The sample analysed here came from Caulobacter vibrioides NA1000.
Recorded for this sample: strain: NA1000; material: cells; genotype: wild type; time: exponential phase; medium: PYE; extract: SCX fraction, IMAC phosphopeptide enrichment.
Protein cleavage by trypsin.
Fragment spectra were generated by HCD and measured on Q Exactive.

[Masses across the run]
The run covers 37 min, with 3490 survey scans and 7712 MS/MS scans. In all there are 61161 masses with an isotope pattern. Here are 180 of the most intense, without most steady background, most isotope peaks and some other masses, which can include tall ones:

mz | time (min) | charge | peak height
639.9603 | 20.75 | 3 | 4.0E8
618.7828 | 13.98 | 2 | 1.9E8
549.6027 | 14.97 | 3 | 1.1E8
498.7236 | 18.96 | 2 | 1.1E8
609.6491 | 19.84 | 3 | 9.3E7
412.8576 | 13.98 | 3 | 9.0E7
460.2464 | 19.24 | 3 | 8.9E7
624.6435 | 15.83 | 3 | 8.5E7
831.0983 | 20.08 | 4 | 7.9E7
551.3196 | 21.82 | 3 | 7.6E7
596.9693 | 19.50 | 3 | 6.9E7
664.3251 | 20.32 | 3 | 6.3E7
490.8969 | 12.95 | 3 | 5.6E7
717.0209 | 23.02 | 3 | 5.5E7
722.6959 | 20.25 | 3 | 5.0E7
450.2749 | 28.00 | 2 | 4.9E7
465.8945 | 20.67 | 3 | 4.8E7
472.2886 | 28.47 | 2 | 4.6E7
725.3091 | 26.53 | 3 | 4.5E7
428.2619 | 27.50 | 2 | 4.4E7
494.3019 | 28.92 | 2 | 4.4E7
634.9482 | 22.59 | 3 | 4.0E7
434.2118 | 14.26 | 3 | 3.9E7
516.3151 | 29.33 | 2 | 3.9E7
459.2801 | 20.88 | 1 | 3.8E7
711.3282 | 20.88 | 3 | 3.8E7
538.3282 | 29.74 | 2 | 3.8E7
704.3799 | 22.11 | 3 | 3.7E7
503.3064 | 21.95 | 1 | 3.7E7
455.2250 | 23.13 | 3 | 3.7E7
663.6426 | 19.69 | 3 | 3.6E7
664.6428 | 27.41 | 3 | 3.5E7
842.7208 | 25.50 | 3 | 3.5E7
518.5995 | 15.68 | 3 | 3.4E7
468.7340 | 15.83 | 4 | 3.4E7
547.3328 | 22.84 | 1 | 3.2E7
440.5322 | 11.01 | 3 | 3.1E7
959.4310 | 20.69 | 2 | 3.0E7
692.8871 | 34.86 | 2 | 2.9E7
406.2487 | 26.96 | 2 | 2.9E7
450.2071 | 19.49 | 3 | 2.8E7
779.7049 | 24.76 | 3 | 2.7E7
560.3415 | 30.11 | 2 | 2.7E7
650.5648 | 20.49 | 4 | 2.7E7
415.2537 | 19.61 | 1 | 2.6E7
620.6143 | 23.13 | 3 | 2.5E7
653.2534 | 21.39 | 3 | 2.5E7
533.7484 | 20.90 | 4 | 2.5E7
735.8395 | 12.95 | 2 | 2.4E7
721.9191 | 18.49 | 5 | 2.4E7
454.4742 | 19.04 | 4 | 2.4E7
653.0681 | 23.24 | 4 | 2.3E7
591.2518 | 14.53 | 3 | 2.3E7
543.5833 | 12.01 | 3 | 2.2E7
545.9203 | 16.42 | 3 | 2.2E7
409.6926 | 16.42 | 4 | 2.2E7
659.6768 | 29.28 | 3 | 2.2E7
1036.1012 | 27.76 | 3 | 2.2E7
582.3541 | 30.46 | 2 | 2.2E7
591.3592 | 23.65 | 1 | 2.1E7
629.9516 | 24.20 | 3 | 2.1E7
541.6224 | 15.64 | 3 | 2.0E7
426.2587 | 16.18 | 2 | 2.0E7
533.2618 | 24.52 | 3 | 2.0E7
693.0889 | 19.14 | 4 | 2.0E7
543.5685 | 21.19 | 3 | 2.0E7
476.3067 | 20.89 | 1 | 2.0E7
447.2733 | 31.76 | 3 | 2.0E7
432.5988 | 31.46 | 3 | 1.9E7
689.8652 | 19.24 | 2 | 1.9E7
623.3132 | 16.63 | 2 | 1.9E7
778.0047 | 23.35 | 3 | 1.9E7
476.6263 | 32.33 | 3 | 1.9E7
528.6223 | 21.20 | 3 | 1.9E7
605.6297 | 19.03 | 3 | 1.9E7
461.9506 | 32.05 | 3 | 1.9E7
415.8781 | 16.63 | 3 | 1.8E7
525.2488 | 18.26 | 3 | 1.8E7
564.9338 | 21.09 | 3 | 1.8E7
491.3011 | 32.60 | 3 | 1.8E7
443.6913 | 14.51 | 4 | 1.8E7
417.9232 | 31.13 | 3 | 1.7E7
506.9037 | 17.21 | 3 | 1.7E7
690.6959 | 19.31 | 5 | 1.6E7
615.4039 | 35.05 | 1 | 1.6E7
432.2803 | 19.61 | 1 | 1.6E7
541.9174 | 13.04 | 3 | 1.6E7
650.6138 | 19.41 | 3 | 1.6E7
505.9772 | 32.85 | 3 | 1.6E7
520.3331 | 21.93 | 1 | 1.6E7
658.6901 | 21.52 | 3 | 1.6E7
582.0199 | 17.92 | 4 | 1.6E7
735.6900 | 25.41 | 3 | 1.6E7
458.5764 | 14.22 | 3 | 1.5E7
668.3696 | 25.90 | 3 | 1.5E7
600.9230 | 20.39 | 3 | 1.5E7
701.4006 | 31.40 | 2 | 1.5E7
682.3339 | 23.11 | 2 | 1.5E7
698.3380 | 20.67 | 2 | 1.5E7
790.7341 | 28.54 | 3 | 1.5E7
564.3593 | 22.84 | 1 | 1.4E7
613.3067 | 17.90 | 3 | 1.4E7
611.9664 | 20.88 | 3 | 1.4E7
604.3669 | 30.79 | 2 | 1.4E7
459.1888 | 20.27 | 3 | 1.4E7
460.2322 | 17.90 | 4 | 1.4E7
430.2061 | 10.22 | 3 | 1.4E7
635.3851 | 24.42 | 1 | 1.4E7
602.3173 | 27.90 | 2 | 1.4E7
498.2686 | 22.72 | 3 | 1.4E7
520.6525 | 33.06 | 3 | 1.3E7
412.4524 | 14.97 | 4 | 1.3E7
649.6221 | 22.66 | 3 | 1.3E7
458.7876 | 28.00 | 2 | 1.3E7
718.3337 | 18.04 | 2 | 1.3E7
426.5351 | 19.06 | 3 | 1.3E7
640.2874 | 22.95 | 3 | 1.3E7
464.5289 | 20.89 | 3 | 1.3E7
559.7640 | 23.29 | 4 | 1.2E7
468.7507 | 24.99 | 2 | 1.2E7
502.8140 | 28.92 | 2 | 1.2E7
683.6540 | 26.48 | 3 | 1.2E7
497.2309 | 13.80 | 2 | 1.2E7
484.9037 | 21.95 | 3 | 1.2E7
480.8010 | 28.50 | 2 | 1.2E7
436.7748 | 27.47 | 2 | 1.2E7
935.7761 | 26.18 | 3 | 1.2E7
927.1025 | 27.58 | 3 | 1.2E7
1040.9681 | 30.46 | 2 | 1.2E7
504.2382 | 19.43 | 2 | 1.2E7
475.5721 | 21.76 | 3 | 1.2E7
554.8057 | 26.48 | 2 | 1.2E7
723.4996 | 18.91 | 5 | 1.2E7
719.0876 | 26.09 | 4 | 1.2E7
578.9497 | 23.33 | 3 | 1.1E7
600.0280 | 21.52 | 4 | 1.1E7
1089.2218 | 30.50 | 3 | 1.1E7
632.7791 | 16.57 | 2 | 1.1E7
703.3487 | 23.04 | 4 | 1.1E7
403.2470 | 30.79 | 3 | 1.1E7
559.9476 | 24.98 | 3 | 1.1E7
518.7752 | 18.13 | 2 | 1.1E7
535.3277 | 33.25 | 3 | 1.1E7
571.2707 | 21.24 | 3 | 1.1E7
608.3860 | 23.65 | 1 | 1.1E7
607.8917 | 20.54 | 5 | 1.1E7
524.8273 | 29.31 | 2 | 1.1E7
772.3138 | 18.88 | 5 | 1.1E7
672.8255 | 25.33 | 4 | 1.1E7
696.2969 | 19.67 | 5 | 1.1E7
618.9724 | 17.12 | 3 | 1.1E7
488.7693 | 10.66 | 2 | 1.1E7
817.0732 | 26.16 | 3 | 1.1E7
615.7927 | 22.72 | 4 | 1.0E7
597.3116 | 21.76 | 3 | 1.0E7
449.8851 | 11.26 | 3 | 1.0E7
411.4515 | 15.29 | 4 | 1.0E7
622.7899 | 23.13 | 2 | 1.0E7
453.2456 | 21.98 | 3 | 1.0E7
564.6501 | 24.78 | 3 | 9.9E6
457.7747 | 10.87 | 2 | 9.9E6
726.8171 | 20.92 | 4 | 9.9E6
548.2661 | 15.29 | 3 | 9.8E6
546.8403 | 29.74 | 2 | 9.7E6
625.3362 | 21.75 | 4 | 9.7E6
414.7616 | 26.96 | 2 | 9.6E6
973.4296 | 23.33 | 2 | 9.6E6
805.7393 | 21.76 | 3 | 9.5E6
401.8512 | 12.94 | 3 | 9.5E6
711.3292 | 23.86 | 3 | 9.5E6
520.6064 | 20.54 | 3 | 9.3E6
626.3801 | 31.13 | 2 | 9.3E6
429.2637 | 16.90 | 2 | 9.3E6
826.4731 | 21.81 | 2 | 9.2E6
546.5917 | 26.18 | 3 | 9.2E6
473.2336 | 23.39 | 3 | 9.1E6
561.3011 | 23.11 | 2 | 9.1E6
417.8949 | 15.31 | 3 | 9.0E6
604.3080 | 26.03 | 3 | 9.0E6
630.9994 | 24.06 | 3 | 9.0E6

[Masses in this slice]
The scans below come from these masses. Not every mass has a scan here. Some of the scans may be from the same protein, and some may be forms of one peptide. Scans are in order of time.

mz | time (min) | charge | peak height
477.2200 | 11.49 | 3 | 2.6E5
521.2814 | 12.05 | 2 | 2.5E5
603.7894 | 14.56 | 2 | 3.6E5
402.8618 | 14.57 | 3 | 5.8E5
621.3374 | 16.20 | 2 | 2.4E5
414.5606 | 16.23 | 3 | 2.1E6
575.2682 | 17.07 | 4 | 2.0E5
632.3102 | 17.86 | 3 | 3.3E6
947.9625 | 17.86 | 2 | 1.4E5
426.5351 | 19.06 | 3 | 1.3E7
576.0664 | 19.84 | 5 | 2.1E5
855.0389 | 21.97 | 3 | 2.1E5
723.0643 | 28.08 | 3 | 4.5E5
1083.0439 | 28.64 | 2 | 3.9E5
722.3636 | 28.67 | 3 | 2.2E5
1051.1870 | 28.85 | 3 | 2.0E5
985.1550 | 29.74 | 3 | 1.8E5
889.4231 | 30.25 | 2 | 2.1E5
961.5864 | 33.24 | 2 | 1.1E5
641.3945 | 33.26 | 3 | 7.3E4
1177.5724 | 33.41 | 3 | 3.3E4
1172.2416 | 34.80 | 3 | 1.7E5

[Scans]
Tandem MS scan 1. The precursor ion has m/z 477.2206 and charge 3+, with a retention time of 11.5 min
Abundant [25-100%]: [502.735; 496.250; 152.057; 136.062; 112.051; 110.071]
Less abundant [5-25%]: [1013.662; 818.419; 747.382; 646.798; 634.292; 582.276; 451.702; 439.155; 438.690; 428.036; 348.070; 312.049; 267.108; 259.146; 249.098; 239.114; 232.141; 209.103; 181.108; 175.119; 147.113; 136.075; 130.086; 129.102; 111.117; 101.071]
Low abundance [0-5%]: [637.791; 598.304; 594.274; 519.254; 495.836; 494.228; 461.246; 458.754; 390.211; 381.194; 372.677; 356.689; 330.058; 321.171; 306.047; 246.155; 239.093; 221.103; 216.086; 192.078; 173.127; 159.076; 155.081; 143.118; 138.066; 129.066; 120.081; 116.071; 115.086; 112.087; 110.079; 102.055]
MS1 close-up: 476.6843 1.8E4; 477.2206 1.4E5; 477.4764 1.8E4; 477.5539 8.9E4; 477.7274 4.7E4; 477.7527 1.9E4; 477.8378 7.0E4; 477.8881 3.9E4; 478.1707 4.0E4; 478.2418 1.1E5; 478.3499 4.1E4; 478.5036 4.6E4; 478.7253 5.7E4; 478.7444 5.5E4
Annotation:
- 175.119: y(1)
- 232.141: y(2)
- 259.146: y(4)++
- 496.250: y(8)++
- 582.276: y(10)++
- 646.798: y(11)++
- 267.108: b(2)
- 439.155: b(4)
- 637.791: y(11)-H2O++
- 249.098: b(2)-H2O
- 239.114: a(2)
- 102.055: imm(E)
- 110.071: imm(H)
- 112.087: imm(R-NH3)
- 136.075: imm(Y)
Peptide: HEGDPYVDREGR
Reliability: confident
Source protein: histidine kinase (CCNA_03272, A0A0H3CB79)

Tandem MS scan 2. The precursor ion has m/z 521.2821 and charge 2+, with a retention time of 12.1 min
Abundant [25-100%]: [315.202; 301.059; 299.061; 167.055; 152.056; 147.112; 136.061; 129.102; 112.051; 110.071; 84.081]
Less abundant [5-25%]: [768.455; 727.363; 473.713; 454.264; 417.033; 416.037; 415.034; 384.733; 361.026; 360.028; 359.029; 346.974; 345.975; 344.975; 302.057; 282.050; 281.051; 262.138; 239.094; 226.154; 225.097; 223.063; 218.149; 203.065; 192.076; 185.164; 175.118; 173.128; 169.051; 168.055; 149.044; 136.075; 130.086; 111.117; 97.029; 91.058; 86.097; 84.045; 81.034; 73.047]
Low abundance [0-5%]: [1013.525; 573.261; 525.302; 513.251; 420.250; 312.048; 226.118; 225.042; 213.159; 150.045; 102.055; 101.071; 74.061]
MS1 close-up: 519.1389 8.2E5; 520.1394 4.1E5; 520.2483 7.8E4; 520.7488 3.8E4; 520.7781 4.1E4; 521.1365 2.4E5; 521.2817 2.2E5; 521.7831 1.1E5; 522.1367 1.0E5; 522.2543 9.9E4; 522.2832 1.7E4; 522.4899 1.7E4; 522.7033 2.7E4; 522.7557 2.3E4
Annotation:
- 147.112: y(1)
- 218.149: y(2)
- 315.202: y(3)
- 768.455: y(7)
- 384.733: y(7)++
- 420.250: y(8)++
- 203.065: b(2)
- 727.363: b(7)
- 129.102: y(1)-H2O
- 130.086: y(1)-NH3
- 525.302: y(5)-H2O
- 84.081: imm(K-NH3)
- 86.097: imm(L/I)
Peptide: SDAPKIDPAK
Reliability: confident
Source protein: M28-family zinc peptidase (CCNA_03205, A0A0H3CE84)

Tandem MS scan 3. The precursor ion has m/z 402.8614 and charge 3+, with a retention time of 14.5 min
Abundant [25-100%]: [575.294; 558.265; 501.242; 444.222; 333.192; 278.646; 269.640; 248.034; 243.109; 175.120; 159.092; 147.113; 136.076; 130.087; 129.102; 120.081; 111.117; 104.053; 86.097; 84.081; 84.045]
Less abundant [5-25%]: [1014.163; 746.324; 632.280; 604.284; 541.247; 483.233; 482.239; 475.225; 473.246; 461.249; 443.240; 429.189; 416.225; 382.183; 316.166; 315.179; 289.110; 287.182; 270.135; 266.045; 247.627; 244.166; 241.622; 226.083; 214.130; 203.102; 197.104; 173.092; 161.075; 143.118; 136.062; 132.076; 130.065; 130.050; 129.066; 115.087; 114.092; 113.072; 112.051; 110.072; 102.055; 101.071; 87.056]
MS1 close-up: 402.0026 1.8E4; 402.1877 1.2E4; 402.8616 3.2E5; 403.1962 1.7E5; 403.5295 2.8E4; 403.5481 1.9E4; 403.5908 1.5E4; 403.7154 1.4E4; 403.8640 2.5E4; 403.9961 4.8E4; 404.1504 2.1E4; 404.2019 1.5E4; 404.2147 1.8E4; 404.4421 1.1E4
Annotation:
- 147.113: y(1)
- 333.192: y(2)
- 461.249: y(3)
- 575.294: y(4)
- 382.183: y(6)++
- 214.130: b(2)
- 315.179: b(3)
- 444.222: b(4)
- 501.242: b(5)
- 632.280: b(6)
- 746.324: b(7)
- 129.102: y(1)-H2O
- 130.087: y(1)-NH3
- 316.166: y(2)-NH3
- 443.240: y(3)-H2O
- 558.265: y(4)-NH3
- 197.104: b(2)-NH3
- 483.233: b(5)-H2O
- 429.189: b(8)-NH3++
- 287.182: a(3)
- 416.225: a(4)
- 473.246: a(5)
- 604.284: a(6)
- 84.045: imm(E-H2O)
- 84.081: imm(K-NH3)
- 87.056: imm(N)
- 101.071: imm(Q)
- 102.055: imm(E)
- 104.053: imm(M)
- 159.092: imm(W)
Peptide: GRTEGMNQWK
Reliability: confident
Source protein: NADP-dependent malic enzyme (CCNA_03663, A0A0H3CFK2)

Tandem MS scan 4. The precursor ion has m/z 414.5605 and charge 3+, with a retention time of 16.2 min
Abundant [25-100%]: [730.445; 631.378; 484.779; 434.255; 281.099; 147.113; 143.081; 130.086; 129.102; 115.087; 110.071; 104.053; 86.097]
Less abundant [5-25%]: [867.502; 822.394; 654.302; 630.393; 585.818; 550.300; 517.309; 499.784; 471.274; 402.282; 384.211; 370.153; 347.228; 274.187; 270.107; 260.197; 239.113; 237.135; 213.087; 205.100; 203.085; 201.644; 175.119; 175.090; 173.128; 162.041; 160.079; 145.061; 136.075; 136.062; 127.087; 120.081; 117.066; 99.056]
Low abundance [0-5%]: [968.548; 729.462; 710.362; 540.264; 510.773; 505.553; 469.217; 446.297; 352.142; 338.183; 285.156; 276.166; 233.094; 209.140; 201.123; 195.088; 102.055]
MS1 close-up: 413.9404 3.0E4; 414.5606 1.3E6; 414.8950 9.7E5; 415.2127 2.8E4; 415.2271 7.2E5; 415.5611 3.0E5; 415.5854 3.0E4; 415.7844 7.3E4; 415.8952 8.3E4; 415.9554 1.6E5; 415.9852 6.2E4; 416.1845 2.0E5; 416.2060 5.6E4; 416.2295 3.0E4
Annotation:
- 147.113: y(1)
- 260.197: y(2)
- 347.228: y(3)
- 446.297: y(4)
- 631.378: y(6)
- 730.445: y(7)
- 867.502: y(8)
- 434.255: y(8)++
- 968.548: y(9)
- 484.779: y(9)++
- 550.300: y(10)++
- 585.818: y(11)++
- 143.081: b(2)
- 129.102: y(1)-H2O
- 130.086: y(1)-NH3
- 115.087: a(2)
- 173.128: internal-SI-CO
- 175.090: internal-AM-CO
- 201.123: internal-SI
- 203.085: internal-AM
- 205.100: internal-MT-CO
- 209.140: internal-HV-CO
- 233.094: internal-MT
- 237.135: internal-HV
- 239.113: internal-TH
- 285.156: internal-VNA
- 338.183: internal-THV
- 352.142: internal-MTH-H2O
- 370.153: internal-MTH
- 86.097: imm(L/I)
- 104.053: imm(M)
- 110.071: imm(H)
Peptide: AAMTHVNAVSIK
Reliability: confident
Source protein: M28-family zinc peptidase (CCNA_03205, A0A0H3CE84)

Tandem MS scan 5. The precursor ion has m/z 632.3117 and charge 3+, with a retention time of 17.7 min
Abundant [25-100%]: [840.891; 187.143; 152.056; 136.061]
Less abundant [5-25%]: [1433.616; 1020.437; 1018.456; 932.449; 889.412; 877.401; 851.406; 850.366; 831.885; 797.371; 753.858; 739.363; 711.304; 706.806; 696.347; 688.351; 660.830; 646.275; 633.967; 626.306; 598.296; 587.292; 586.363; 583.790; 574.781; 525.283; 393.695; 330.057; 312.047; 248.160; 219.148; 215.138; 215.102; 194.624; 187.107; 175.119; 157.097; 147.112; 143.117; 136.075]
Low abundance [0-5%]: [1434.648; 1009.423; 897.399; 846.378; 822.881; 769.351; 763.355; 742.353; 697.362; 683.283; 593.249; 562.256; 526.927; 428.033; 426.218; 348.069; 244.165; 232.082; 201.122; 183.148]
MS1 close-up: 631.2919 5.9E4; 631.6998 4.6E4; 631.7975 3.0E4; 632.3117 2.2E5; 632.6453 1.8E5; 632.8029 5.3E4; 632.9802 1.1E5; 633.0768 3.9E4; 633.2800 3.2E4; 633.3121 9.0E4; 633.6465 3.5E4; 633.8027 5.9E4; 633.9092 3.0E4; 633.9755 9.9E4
Annotation:
- 147.112: y(1)
- 248.160: y(2)
- 587.292: y(12)++
- 660.830: y(13)++
- 696.347: y(14)++
- 753.858: y(15)++
- 797.371: y(16)++
- 840.891: y(17)++
- 215.138: b(2)
- 831.885: y(17)-H2O++
- 187.143: a(2)
- 626.306: prec-H2O+++
- 201.122: internal-LS
Peptide: TLSSDAFEGRGPATAGETK
Reliability: fairly confident
Source protein: M28-family zinc peptidase (CCNA_03205, A0A0H3CE84)

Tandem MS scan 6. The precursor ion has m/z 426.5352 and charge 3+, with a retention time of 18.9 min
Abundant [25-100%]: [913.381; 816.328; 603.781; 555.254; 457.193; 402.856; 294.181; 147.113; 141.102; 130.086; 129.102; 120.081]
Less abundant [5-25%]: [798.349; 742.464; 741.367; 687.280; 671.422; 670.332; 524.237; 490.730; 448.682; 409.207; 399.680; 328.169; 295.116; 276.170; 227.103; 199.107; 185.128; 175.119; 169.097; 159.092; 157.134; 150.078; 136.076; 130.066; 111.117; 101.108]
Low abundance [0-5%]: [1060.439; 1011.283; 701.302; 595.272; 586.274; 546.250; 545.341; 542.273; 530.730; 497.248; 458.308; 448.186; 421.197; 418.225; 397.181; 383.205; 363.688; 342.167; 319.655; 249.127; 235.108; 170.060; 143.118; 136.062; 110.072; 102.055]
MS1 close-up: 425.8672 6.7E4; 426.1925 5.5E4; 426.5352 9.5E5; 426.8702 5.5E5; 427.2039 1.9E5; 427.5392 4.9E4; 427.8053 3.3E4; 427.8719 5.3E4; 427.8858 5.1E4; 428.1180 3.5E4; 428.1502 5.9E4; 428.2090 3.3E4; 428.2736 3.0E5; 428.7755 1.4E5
Annotation:
- 147.113: y(1)
- 294.181: y(2)
- 409.207: y(3)
- 524.237: y(4)
- 490.730: y(7)++
- 555.254: y(8)++
- 603.781: y(9)++
- 402.856: y(9)+++
- 169.097: b(2)
- 129.102: y(1)-H2O
- 130.086: y(1)-NH3
- 276.170: y(2)-H2O
- 546.250: y(8)-H2O++
- 595.272: y(9)-NH3++
- 141.102: a(2)
- 199.107: internal-PE-CO
- 227.103: internal-PE
- 383.205: internal-PER
- 497.248: internal-PERN
- 586.274: internal-ERNW
- 798.349: internal-PERNWD
- 101.108: imm(K)
- 102.055: imm(E)
- 120.081: imm(F)
- 159.092: imm(W)
Peptide: APERNWDDFK
Reliability: confident
Source protein: M28-family zinc peptidase (CCNA_03205, A0A0H3CE84)

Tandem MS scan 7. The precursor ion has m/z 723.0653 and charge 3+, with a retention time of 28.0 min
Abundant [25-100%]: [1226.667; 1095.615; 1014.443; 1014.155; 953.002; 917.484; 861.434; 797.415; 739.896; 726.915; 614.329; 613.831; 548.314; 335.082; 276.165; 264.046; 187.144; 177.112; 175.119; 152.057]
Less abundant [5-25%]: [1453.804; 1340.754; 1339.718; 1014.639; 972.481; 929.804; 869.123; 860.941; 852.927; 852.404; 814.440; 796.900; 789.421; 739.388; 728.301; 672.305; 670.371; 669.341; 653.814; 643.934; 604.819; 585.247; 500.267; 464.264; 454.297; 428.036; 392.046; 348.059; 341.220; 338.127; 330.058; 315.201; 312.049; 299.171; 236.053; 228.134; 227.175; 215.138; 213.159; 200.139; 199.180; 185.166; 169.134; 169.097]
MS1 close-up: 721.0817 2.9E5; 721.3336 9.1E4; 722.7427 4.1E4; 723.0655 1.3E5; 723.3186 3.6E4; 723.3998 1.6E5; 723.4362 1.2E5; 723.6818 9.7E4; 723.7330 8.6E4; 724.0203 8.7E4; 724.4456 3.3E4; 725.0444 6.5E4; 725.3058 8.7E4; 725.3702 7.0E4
Annotation:
- 814.440: y(8)
- 464.264: y(9)++
- 1095.615: y(11)
- 548.314: y(11)++
- 1226.667: y(12)
- 613.831: y(12)++
- 670.371: y(13)++
- 726.915: y(14)++
- 215.138: b(2)
- 797.415: y(8)-NH3
- 604.819: y(12)-H2O++
- 585.247: b(6)-NH3
- 187.144: a(2)
- 299.171: internal-ANI
- 341.220: internal-NIL
- 614.329: y(12)++ M+1
Peptide: LTDSANILIMPAIHAASISTK
Reliability: fairly confident
Source protein: NADP-dependent malic enzyme (CCNA_03663, A0A0H3CFK2)

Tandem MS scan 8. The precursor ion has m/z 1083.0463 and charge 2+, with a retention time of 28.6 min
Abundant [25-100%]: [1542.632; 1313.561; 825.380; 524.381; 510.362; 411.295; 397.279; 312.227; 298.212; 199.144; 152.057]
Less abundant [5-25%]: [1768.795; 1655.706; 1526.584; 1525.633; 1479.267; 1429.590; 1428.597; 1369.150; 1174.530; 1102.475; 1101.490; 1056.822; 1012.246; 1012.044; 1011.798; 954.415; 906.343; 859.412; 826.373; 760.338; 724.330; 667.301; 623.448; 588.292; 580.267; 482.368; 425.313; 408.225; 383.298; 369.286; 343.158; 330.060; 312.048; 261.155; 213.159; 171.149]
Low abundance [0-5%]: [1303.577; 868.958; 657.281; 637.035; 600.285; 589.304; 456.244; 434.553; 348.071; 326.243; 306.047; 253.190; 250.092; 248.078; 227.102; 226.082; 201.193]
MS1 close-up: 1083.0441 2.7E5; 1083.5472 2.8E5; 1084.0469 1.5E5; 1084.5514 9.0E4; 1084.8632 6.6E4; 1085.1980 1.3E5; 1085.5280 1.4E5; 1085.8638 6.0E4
Annotation:
- 261.155: y(3)
- 408.225: y(4)
- 580.267: y(6)
- 667.301: y(7)
- 724.330: y(8)
- 825.380: y(9)
- 954.415: y(10)
- 1101.490: y(11)
- 1313.561: y(13)
- 657.281: y(13)++
- 1428.597: y(14)
- 1542.632: y(15)
- 1655.706: y(16)
- 1768.795: y(17)
- 199.144: b(2)
- 298.212: b(3)
- 397.279: b(4)
- 510.362: b(5)
- 623.448: b(6)
- 1525.633: y(15)-NH3
- 171.149: a(2)
- 369.286: a(4)
- 482.368: a(5)
- 213.159: internal-VL
- 312.227: internal-VVL
- 326.243: internal-VLI
- 343.158: internal-IND
- 411.295: internal-VVVL
- 425.313: internal-VVLI
- 456.244: internal-LIND
- 1429.590: y(14) M+1
Peptide: VVVVLINDPDFETGSGDFGGK
Reliability: confident
Source protein: M28-family zinc peptidase (CCNA_03205, A0A0H3CE84)

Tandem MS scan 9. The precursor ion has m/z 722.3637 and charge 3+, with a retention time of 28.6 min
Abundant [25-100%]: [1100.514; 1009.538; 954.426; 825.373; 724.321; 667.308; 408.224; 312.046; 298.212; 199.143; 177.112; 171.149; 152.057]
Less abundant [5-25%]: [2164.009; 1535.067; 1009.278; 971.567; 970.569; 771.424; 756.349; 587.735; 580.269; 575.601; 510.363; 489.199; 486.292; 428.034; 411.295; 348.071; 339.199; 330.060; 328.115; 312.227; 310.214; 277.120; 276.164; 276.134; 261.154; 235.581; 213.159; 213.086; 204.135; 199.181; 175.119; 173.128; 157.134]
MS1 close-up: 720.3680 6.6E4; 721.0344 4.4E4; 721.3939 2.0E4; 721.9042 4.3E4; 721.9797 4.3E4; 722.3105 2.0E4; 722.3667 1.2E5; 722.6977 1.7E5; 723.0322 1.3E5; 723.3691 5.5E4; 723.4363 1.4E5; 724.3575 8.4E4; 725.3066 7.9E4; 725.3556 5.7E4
The same neutral mass as scan 8, in a different charge state and at about the same time. Recurring here: scan 8's b(5), y(3), y(4), y(6), y(7), y(8), y(9) and y(10).
Annotation:
- 204.135: y(2)
- 261.154: y(3)
- 408.224: y(4)
- 580.269: y(6)
- 667.308: y(7)
- 724.321: y(8)
- 825.373: y(9)
- 954.426: y(10)
- 199.143: b(2)
- 298.212: b(3)
- 510.363: b(5)
- 171.149: a(2)
- 213.086: internal-DP
- 213.159: internal-VL
- 277.120: internal-FE
- 312.227: internal-VVL
- 328.115: internal-DPD
- 411.295: internal-VVVL
- 489.199: internal-PDFE
Peptide: VVVVLINDPDFETGSGDFGGK
Reliability: confident
Source protein: M28-family zinc peptidase (CCNA_03205, A0A0H3CE84)

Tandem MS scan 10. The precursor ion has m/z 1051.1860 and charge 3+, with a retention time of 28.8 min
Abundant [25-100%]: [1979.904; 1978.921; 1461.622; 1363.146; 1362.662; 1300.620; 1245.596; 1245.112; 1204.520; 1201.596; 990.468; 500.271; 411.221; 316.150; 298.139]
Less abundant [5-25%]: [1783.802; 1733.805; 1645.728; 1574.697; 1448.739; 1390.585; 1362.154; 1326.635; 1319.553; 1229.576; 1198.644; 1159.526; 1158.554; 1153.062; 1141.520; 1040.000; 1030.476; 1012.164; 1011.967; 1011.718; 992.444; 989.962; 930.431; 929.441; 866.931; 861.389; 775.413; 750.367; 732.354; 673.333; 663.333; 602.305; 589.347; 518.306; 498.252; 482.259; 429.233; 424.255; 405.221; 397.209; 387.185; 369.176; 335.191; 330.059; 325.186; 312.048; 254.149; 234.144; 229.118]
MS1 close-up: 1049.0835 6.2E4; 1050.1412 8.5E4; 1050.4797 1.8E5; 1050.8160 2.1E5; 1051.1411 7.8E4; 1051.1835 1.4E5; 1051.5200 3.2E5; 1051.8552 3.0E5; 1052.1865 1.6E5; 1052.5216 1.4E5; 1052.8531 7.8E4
Annotation:
- 234.144: y(2)
- 335.191: y(3)
- 498.252: y(4)
- 861.389: y(7)
- 992.444: y(8)
- 1204.520: y(10)
- 1319.553: y(11)
- 1390.585: y(12)
- 1461.622: y(13)
- 1574.697: y(14)
- 1645.728: y(15)
- 1978.921: y(18)
- 989.962: y(18)++
- 1153.062: y(22)++
- 1201.596: y(23)++
- 1245.112: y(24)++
- 1326.635: y(25)++
- 1362.154: y(26)++
- 229.118: b(2)
- 316.150: b(3)
- 429.233: b(4)
- 500.271: b(5)
- 663.333: b(6)
- 750.367: b(7)
- 298.139: b(3)-H2O
- 411.221: b(4)-H2O
- 482.259: b(5)-H2O
- 732.354: b(7)-H2O
- 254.149: internal-PGV
- 325.186: internal-PGVA
- 405.221: internal-PVHA
- 424.255: internal-PGVAV
- 518.306: internal-PVHAI
- 589.347: internal-PVHAIA
- 990.468: y(18)++ M+1
- 1362.662: y(26)++ M+1
Peptide: DLSLAYSPGVAVPVHAIAADPDMAYEYTSK
Reliability: confident
Source protein: NADP-dependent malic enzyme (CCNA_03663, A0A0H3CFK2)

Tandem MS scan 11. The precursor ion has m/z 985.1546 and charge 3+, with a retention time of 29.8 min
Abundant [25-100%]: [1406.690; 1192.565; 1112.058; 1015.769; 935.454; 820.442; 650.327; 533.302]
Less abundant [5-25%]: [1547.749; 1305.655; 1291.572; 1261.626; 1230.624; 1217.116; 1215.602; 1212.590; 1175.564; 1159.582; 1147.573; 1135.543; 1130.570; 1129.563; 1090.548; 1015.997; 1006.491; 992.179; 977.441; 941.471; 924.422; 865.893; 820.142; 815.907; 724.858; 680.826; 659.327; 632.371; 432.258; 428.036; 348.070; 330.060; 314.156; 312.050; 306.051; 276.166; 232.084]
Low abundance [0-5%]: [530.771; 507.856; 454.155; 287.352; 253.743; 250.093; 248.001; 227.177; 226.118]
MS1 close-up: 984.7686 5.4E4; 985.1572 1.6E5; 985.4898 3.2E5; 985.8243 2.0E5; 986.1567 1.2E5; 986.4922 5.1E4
Annotation:
- 276.166: y(2)
- 432.258: y(4)
- 533.302: y(5)
- 632.371: y(6)
- 820.442: y(8)
- 935.454: y(9)
- 1006.491: y(10)
- 1135.543: y(11)
- 1192.565: y(12)
- 1305.655: y(13)
- 1406.690: y(14)
- 227.177: b(2)
- 941.471: b(8)
- 1159.582: b(10)
- 1230.624: b(11)
- 659.327: b(12)++
- 724.858: b(13)++
- 1547.749: b(14)
- 1261.626: b(24)++
- 1212.590: b(11)-H2O
- 650.327: b(12)-H2O++
- 815.907: b(15)-H2O++
Peptide: LINQDRNSFAASMVTLGEADGMVTGVTR
Reliability: confident
Source protein: NADP-dependent malic enzyme (CCNA_03663, A0A0H3CFK2)

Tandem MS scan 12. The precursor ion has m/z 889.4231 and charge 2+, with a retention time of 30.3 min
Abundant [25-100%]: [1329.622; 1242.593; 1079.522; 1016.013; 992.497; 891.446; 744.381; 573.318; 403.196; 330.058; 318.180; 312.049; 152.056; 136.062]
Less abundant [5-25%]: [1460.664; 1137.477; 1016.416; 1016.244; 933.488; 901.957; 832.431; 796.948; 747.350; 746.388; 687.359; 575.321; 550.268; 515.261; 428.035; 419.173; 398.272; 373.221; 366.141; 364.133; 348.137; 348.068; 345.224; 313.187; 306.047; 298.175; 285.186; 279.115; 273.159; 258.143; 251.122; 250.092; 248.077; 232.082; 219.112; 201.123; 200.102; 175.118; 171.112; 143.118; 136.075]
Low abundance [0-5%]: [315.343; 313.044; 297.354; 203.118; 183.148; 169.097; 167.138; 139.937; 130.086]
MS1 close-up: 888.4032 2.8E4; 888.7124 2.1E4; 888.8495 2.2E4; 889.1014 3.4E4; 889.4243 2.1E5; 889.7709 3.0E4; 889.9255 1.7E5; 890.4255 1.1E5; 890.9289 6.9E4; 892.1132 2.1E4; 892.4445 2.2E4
Annotation:
- 175.118: y(1)
- 345.224: y(3)
- 573.318: y(5)
- 687.359: y(6)
- 744.381: y(7)
- 891.446: y(8)
- 992.497: y(9)
- 1079.522: y(10)
- 1242.593: y(11)
- 1329.622: y(12)
- 1460.664: y(13)
- 171.112: b(2)
- 318.180: b(3)
- 143.118: a(2)
- 219.112: internal-AF
- 251.122: internal-FM-CO
- 279.115: internal-FM
- 136.075: imm(Y)
Peptide: VAFMSYSTFGNPMGLR
Reliability: confident
Source protein: NADP-dependent malic enzyme (CCNA_03663, A0A0H3CFK2)

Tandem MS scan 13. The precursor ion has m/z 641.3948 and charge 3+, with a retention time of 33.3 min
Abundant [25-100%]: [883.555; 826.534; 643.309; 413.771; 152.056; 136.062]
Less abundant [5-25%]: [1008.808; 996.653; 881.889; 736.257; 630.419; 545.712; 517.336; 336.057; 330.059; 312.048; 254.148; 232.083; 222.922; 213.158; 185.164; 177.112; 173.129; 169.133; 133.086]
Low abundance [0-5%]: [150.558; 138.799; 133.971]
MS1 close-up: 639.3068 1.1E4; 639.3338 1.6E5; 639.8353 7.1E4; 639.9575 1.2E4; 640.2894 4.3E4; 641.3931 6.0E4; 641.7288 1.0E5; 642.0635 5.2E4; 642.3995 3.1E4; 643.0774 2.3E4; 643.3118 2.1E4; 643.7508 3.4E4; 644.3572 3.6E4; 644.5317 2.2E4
Annotation:
- 517.336: y(5)
- 630.419: y(6)
- 826.534: y(8)
- 413.771: y(8)++
- 883.555: y(9)
- 996.653: y(10)
- 213.158: b(2)
- 185.164: a(2)
- 254.148: internal-GPV
Peptide: LVQSLGGATVIGPVLLGLSK
Reliability: fairly confident
Source protein: NADP-dependent malic enzyme (CCNA_03663, A0A0H3CFK2)

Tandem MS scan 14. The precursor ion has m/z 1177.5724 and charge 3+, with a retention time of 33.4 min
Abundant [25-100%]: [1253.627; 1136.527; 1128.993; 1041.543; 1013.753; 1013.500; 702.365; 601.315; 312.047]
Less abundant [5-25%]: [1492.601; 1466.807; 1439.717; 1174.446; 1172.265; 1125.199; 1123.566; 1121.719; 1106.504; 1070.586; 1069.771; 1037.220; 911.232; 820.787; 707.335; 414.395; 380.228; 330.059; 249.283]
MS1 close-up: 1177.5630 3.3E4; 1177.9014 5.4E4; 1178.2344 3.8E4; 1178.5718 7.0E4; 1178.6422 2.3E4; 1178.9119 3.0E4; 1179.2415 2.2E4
Annotation:
- 601.315: y(5)
- 702.365: y(6)
- 1041.543: y(9)
- 1253.627: y(11)
- 1136.527: b(11)
Peptide: GAFTPEMIASMAPNPVIFAM(+15.99)ANPDPEITPEEVK
Reliability: tentative
Close rivals: GAFTPEM(+15.99)IASMAPNPVIFAMANPDPEITPEEVK (doubtful); GAFTPEMIASM(+15.99)APNPVIFAMANPDPEITPEEVK (doubtful)
These differ only in where the modification sits.
Source protein: NADP-dependent malic enzyme (CCNA_03663, A0A0H3CFK2), if the peptide is right

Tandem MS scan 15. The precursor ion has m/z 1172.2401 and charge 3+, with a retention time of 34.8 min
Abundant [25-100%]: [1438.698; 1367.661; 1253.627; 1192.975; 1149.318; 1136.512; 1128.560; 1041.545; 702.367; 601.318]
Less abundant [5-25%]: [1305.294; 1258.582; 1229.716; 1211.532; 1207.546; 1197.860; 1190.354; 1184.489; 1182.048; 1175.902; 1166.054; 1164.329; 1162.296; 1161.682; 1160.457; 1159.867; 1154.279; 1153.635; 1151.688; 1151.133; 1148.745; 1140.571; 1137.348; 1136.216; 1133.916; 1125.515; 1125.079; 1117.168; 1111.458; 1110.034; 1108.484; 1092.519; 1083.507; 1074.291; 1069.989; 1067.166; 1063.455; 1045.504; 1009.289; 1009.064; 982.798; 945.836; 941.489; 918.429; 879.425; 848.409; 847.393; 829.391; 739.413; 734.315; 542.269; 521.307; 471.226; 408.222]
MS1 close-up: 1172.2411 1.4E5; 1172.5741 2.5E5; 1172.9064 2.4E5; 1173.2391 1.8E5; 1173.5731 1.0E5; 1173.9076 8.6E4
Annotation:
- 601.318: y(5)
- 702.367: y(6)
- 408.222: y(7)++
- 1041.545: y(9)
- 1253.627: y(11)
- 1367.661: y(12)
- 1438.698: y(13)
- 734.315: b(7)
- 847.393: b(8)
- 918.429: b(9)
- 1136.512: b(11)
- 1207.546: b(12)
- 829.391: b(8)-H2O
- 471.226: internal-PEMI
- 521.307: internal-PNPVI
Peptide: GAFTPEMIASMAPNPVIFAMANPDPEITPEEVK
Reliability: fairly confident
Source protein: NADP-dependent malic enzyme (CCNA_03663, A0A0H3CFK2)

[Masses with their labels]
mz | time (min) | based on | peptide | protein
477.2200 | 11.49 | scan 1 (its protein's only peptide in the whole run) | HEGDPYVDREGR | histidine kinase (A0A0H3CB79) (rests on one peptide)
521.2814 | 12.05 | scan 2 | SDAPKIDPAK | M28-family zinc peptidase (A0A0H3CE84)
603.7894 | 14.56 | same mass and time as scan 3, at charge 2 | GRTEGMNQWK | NADP-dependent malic enzyme (A0A0H3CFK2)
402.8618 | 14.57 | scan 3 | GRTEGMNQWK | NADP-dependent malic enzyme (A0A0H3CFK2)
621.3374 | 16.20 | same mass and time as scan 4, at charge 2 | AAMTHVNAVSIK | M28-family zinc peptidase (A0A0H3CE84)
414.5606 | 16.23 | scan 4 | AAMTHVNAVSIK | M28-family zinc peptidase (A0A0H3CE84)
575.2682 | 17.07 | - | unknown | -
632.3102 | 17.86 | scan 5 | TLSSDAFEGRGPATAGETK | M28-family zinc peptidase (A0A0H3CE84)
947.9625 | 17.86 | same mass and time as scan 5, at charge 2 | TLSSDAFEGRGPATAGETK | M28-family zinc peptidase (A0A0H3CE84)
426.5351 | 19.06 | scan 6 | APERNWDDFK | M28-family zinc peptidase (A0A0H3CE84)
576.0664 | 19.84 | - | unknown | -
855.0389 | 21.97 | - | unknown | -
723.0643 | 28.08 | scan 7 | LTDSANILIMPAIHAASISTK | NADP-dependent malic enzyme (A0A0H3CFK2)
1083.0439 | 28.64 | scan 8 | VVVVLINDPDFETGSGDFGGK | M28-family zinc peptidase (A0A0H3CE84)
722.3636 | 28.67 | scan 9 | VVVVLINDPDFETGSGDFGGK | M28-family zinc peptidase (A0A0H3CE84)
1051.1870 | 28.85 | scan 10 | DLSLAYSPGVAVPVHAIAADPDMAYEYTSK | NADP-dependent malic enzyme (A0A0H3CFK2)
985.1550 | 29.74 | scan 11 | LINQDRNSFAASMVTLGEADGMVTGVTR | NADP-dependent malic enzyme (A0A0H3CFK2)
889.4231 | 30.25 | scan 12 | VAFMSYSTFGNPMGLR | NADP-dependent malic enzyme (A0A0H3CFK2)
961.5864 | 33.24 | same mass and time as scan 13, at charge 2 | LVQSLGGATVIGPVLLGLSK | NADP-dependent malic enzyme (A0A0H3CFK2)
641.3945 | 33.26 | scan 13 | LVQSLGGATVIGPVLLGLSK | NADP-dependent malic enzyme (A0A0H3CFK2)
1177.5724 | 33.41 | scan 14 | GAFTPEMIASMAPNPVIFAM(+15.99)ANPDPEITPEEVK (only a guess) | NADP-dependent malic enzyme (A0A0H3CFK2), if the peptide is right
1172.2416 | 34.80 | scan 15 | GAFTPEMIASMAPNPVIFAMANPDPEITPEEVK | NADP-dependent malic enzyme (A0A0H3CFK2)

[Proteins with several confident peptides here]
- Scans 2, 4, 5, 6, 8 and 9: 5 peptides of M28-family zinc peptidase (CCNA_03205, A0A0H3CE84). These scans cover residues 20-29, 36-54, 119-130, 143-152 and 160-180 of its 550 residues.
- Scans 3, 7, 10, 11, 12, 13 and 15: 7 peptides of NADP-dependent malic enzyme (CCNA_03663, A0A0H3CFK2). These scans cover residues 44-73, 238-247, 276-308, 539-566, 636-651 and 694-734 of its 766 residues. Scan 14 may belong here too.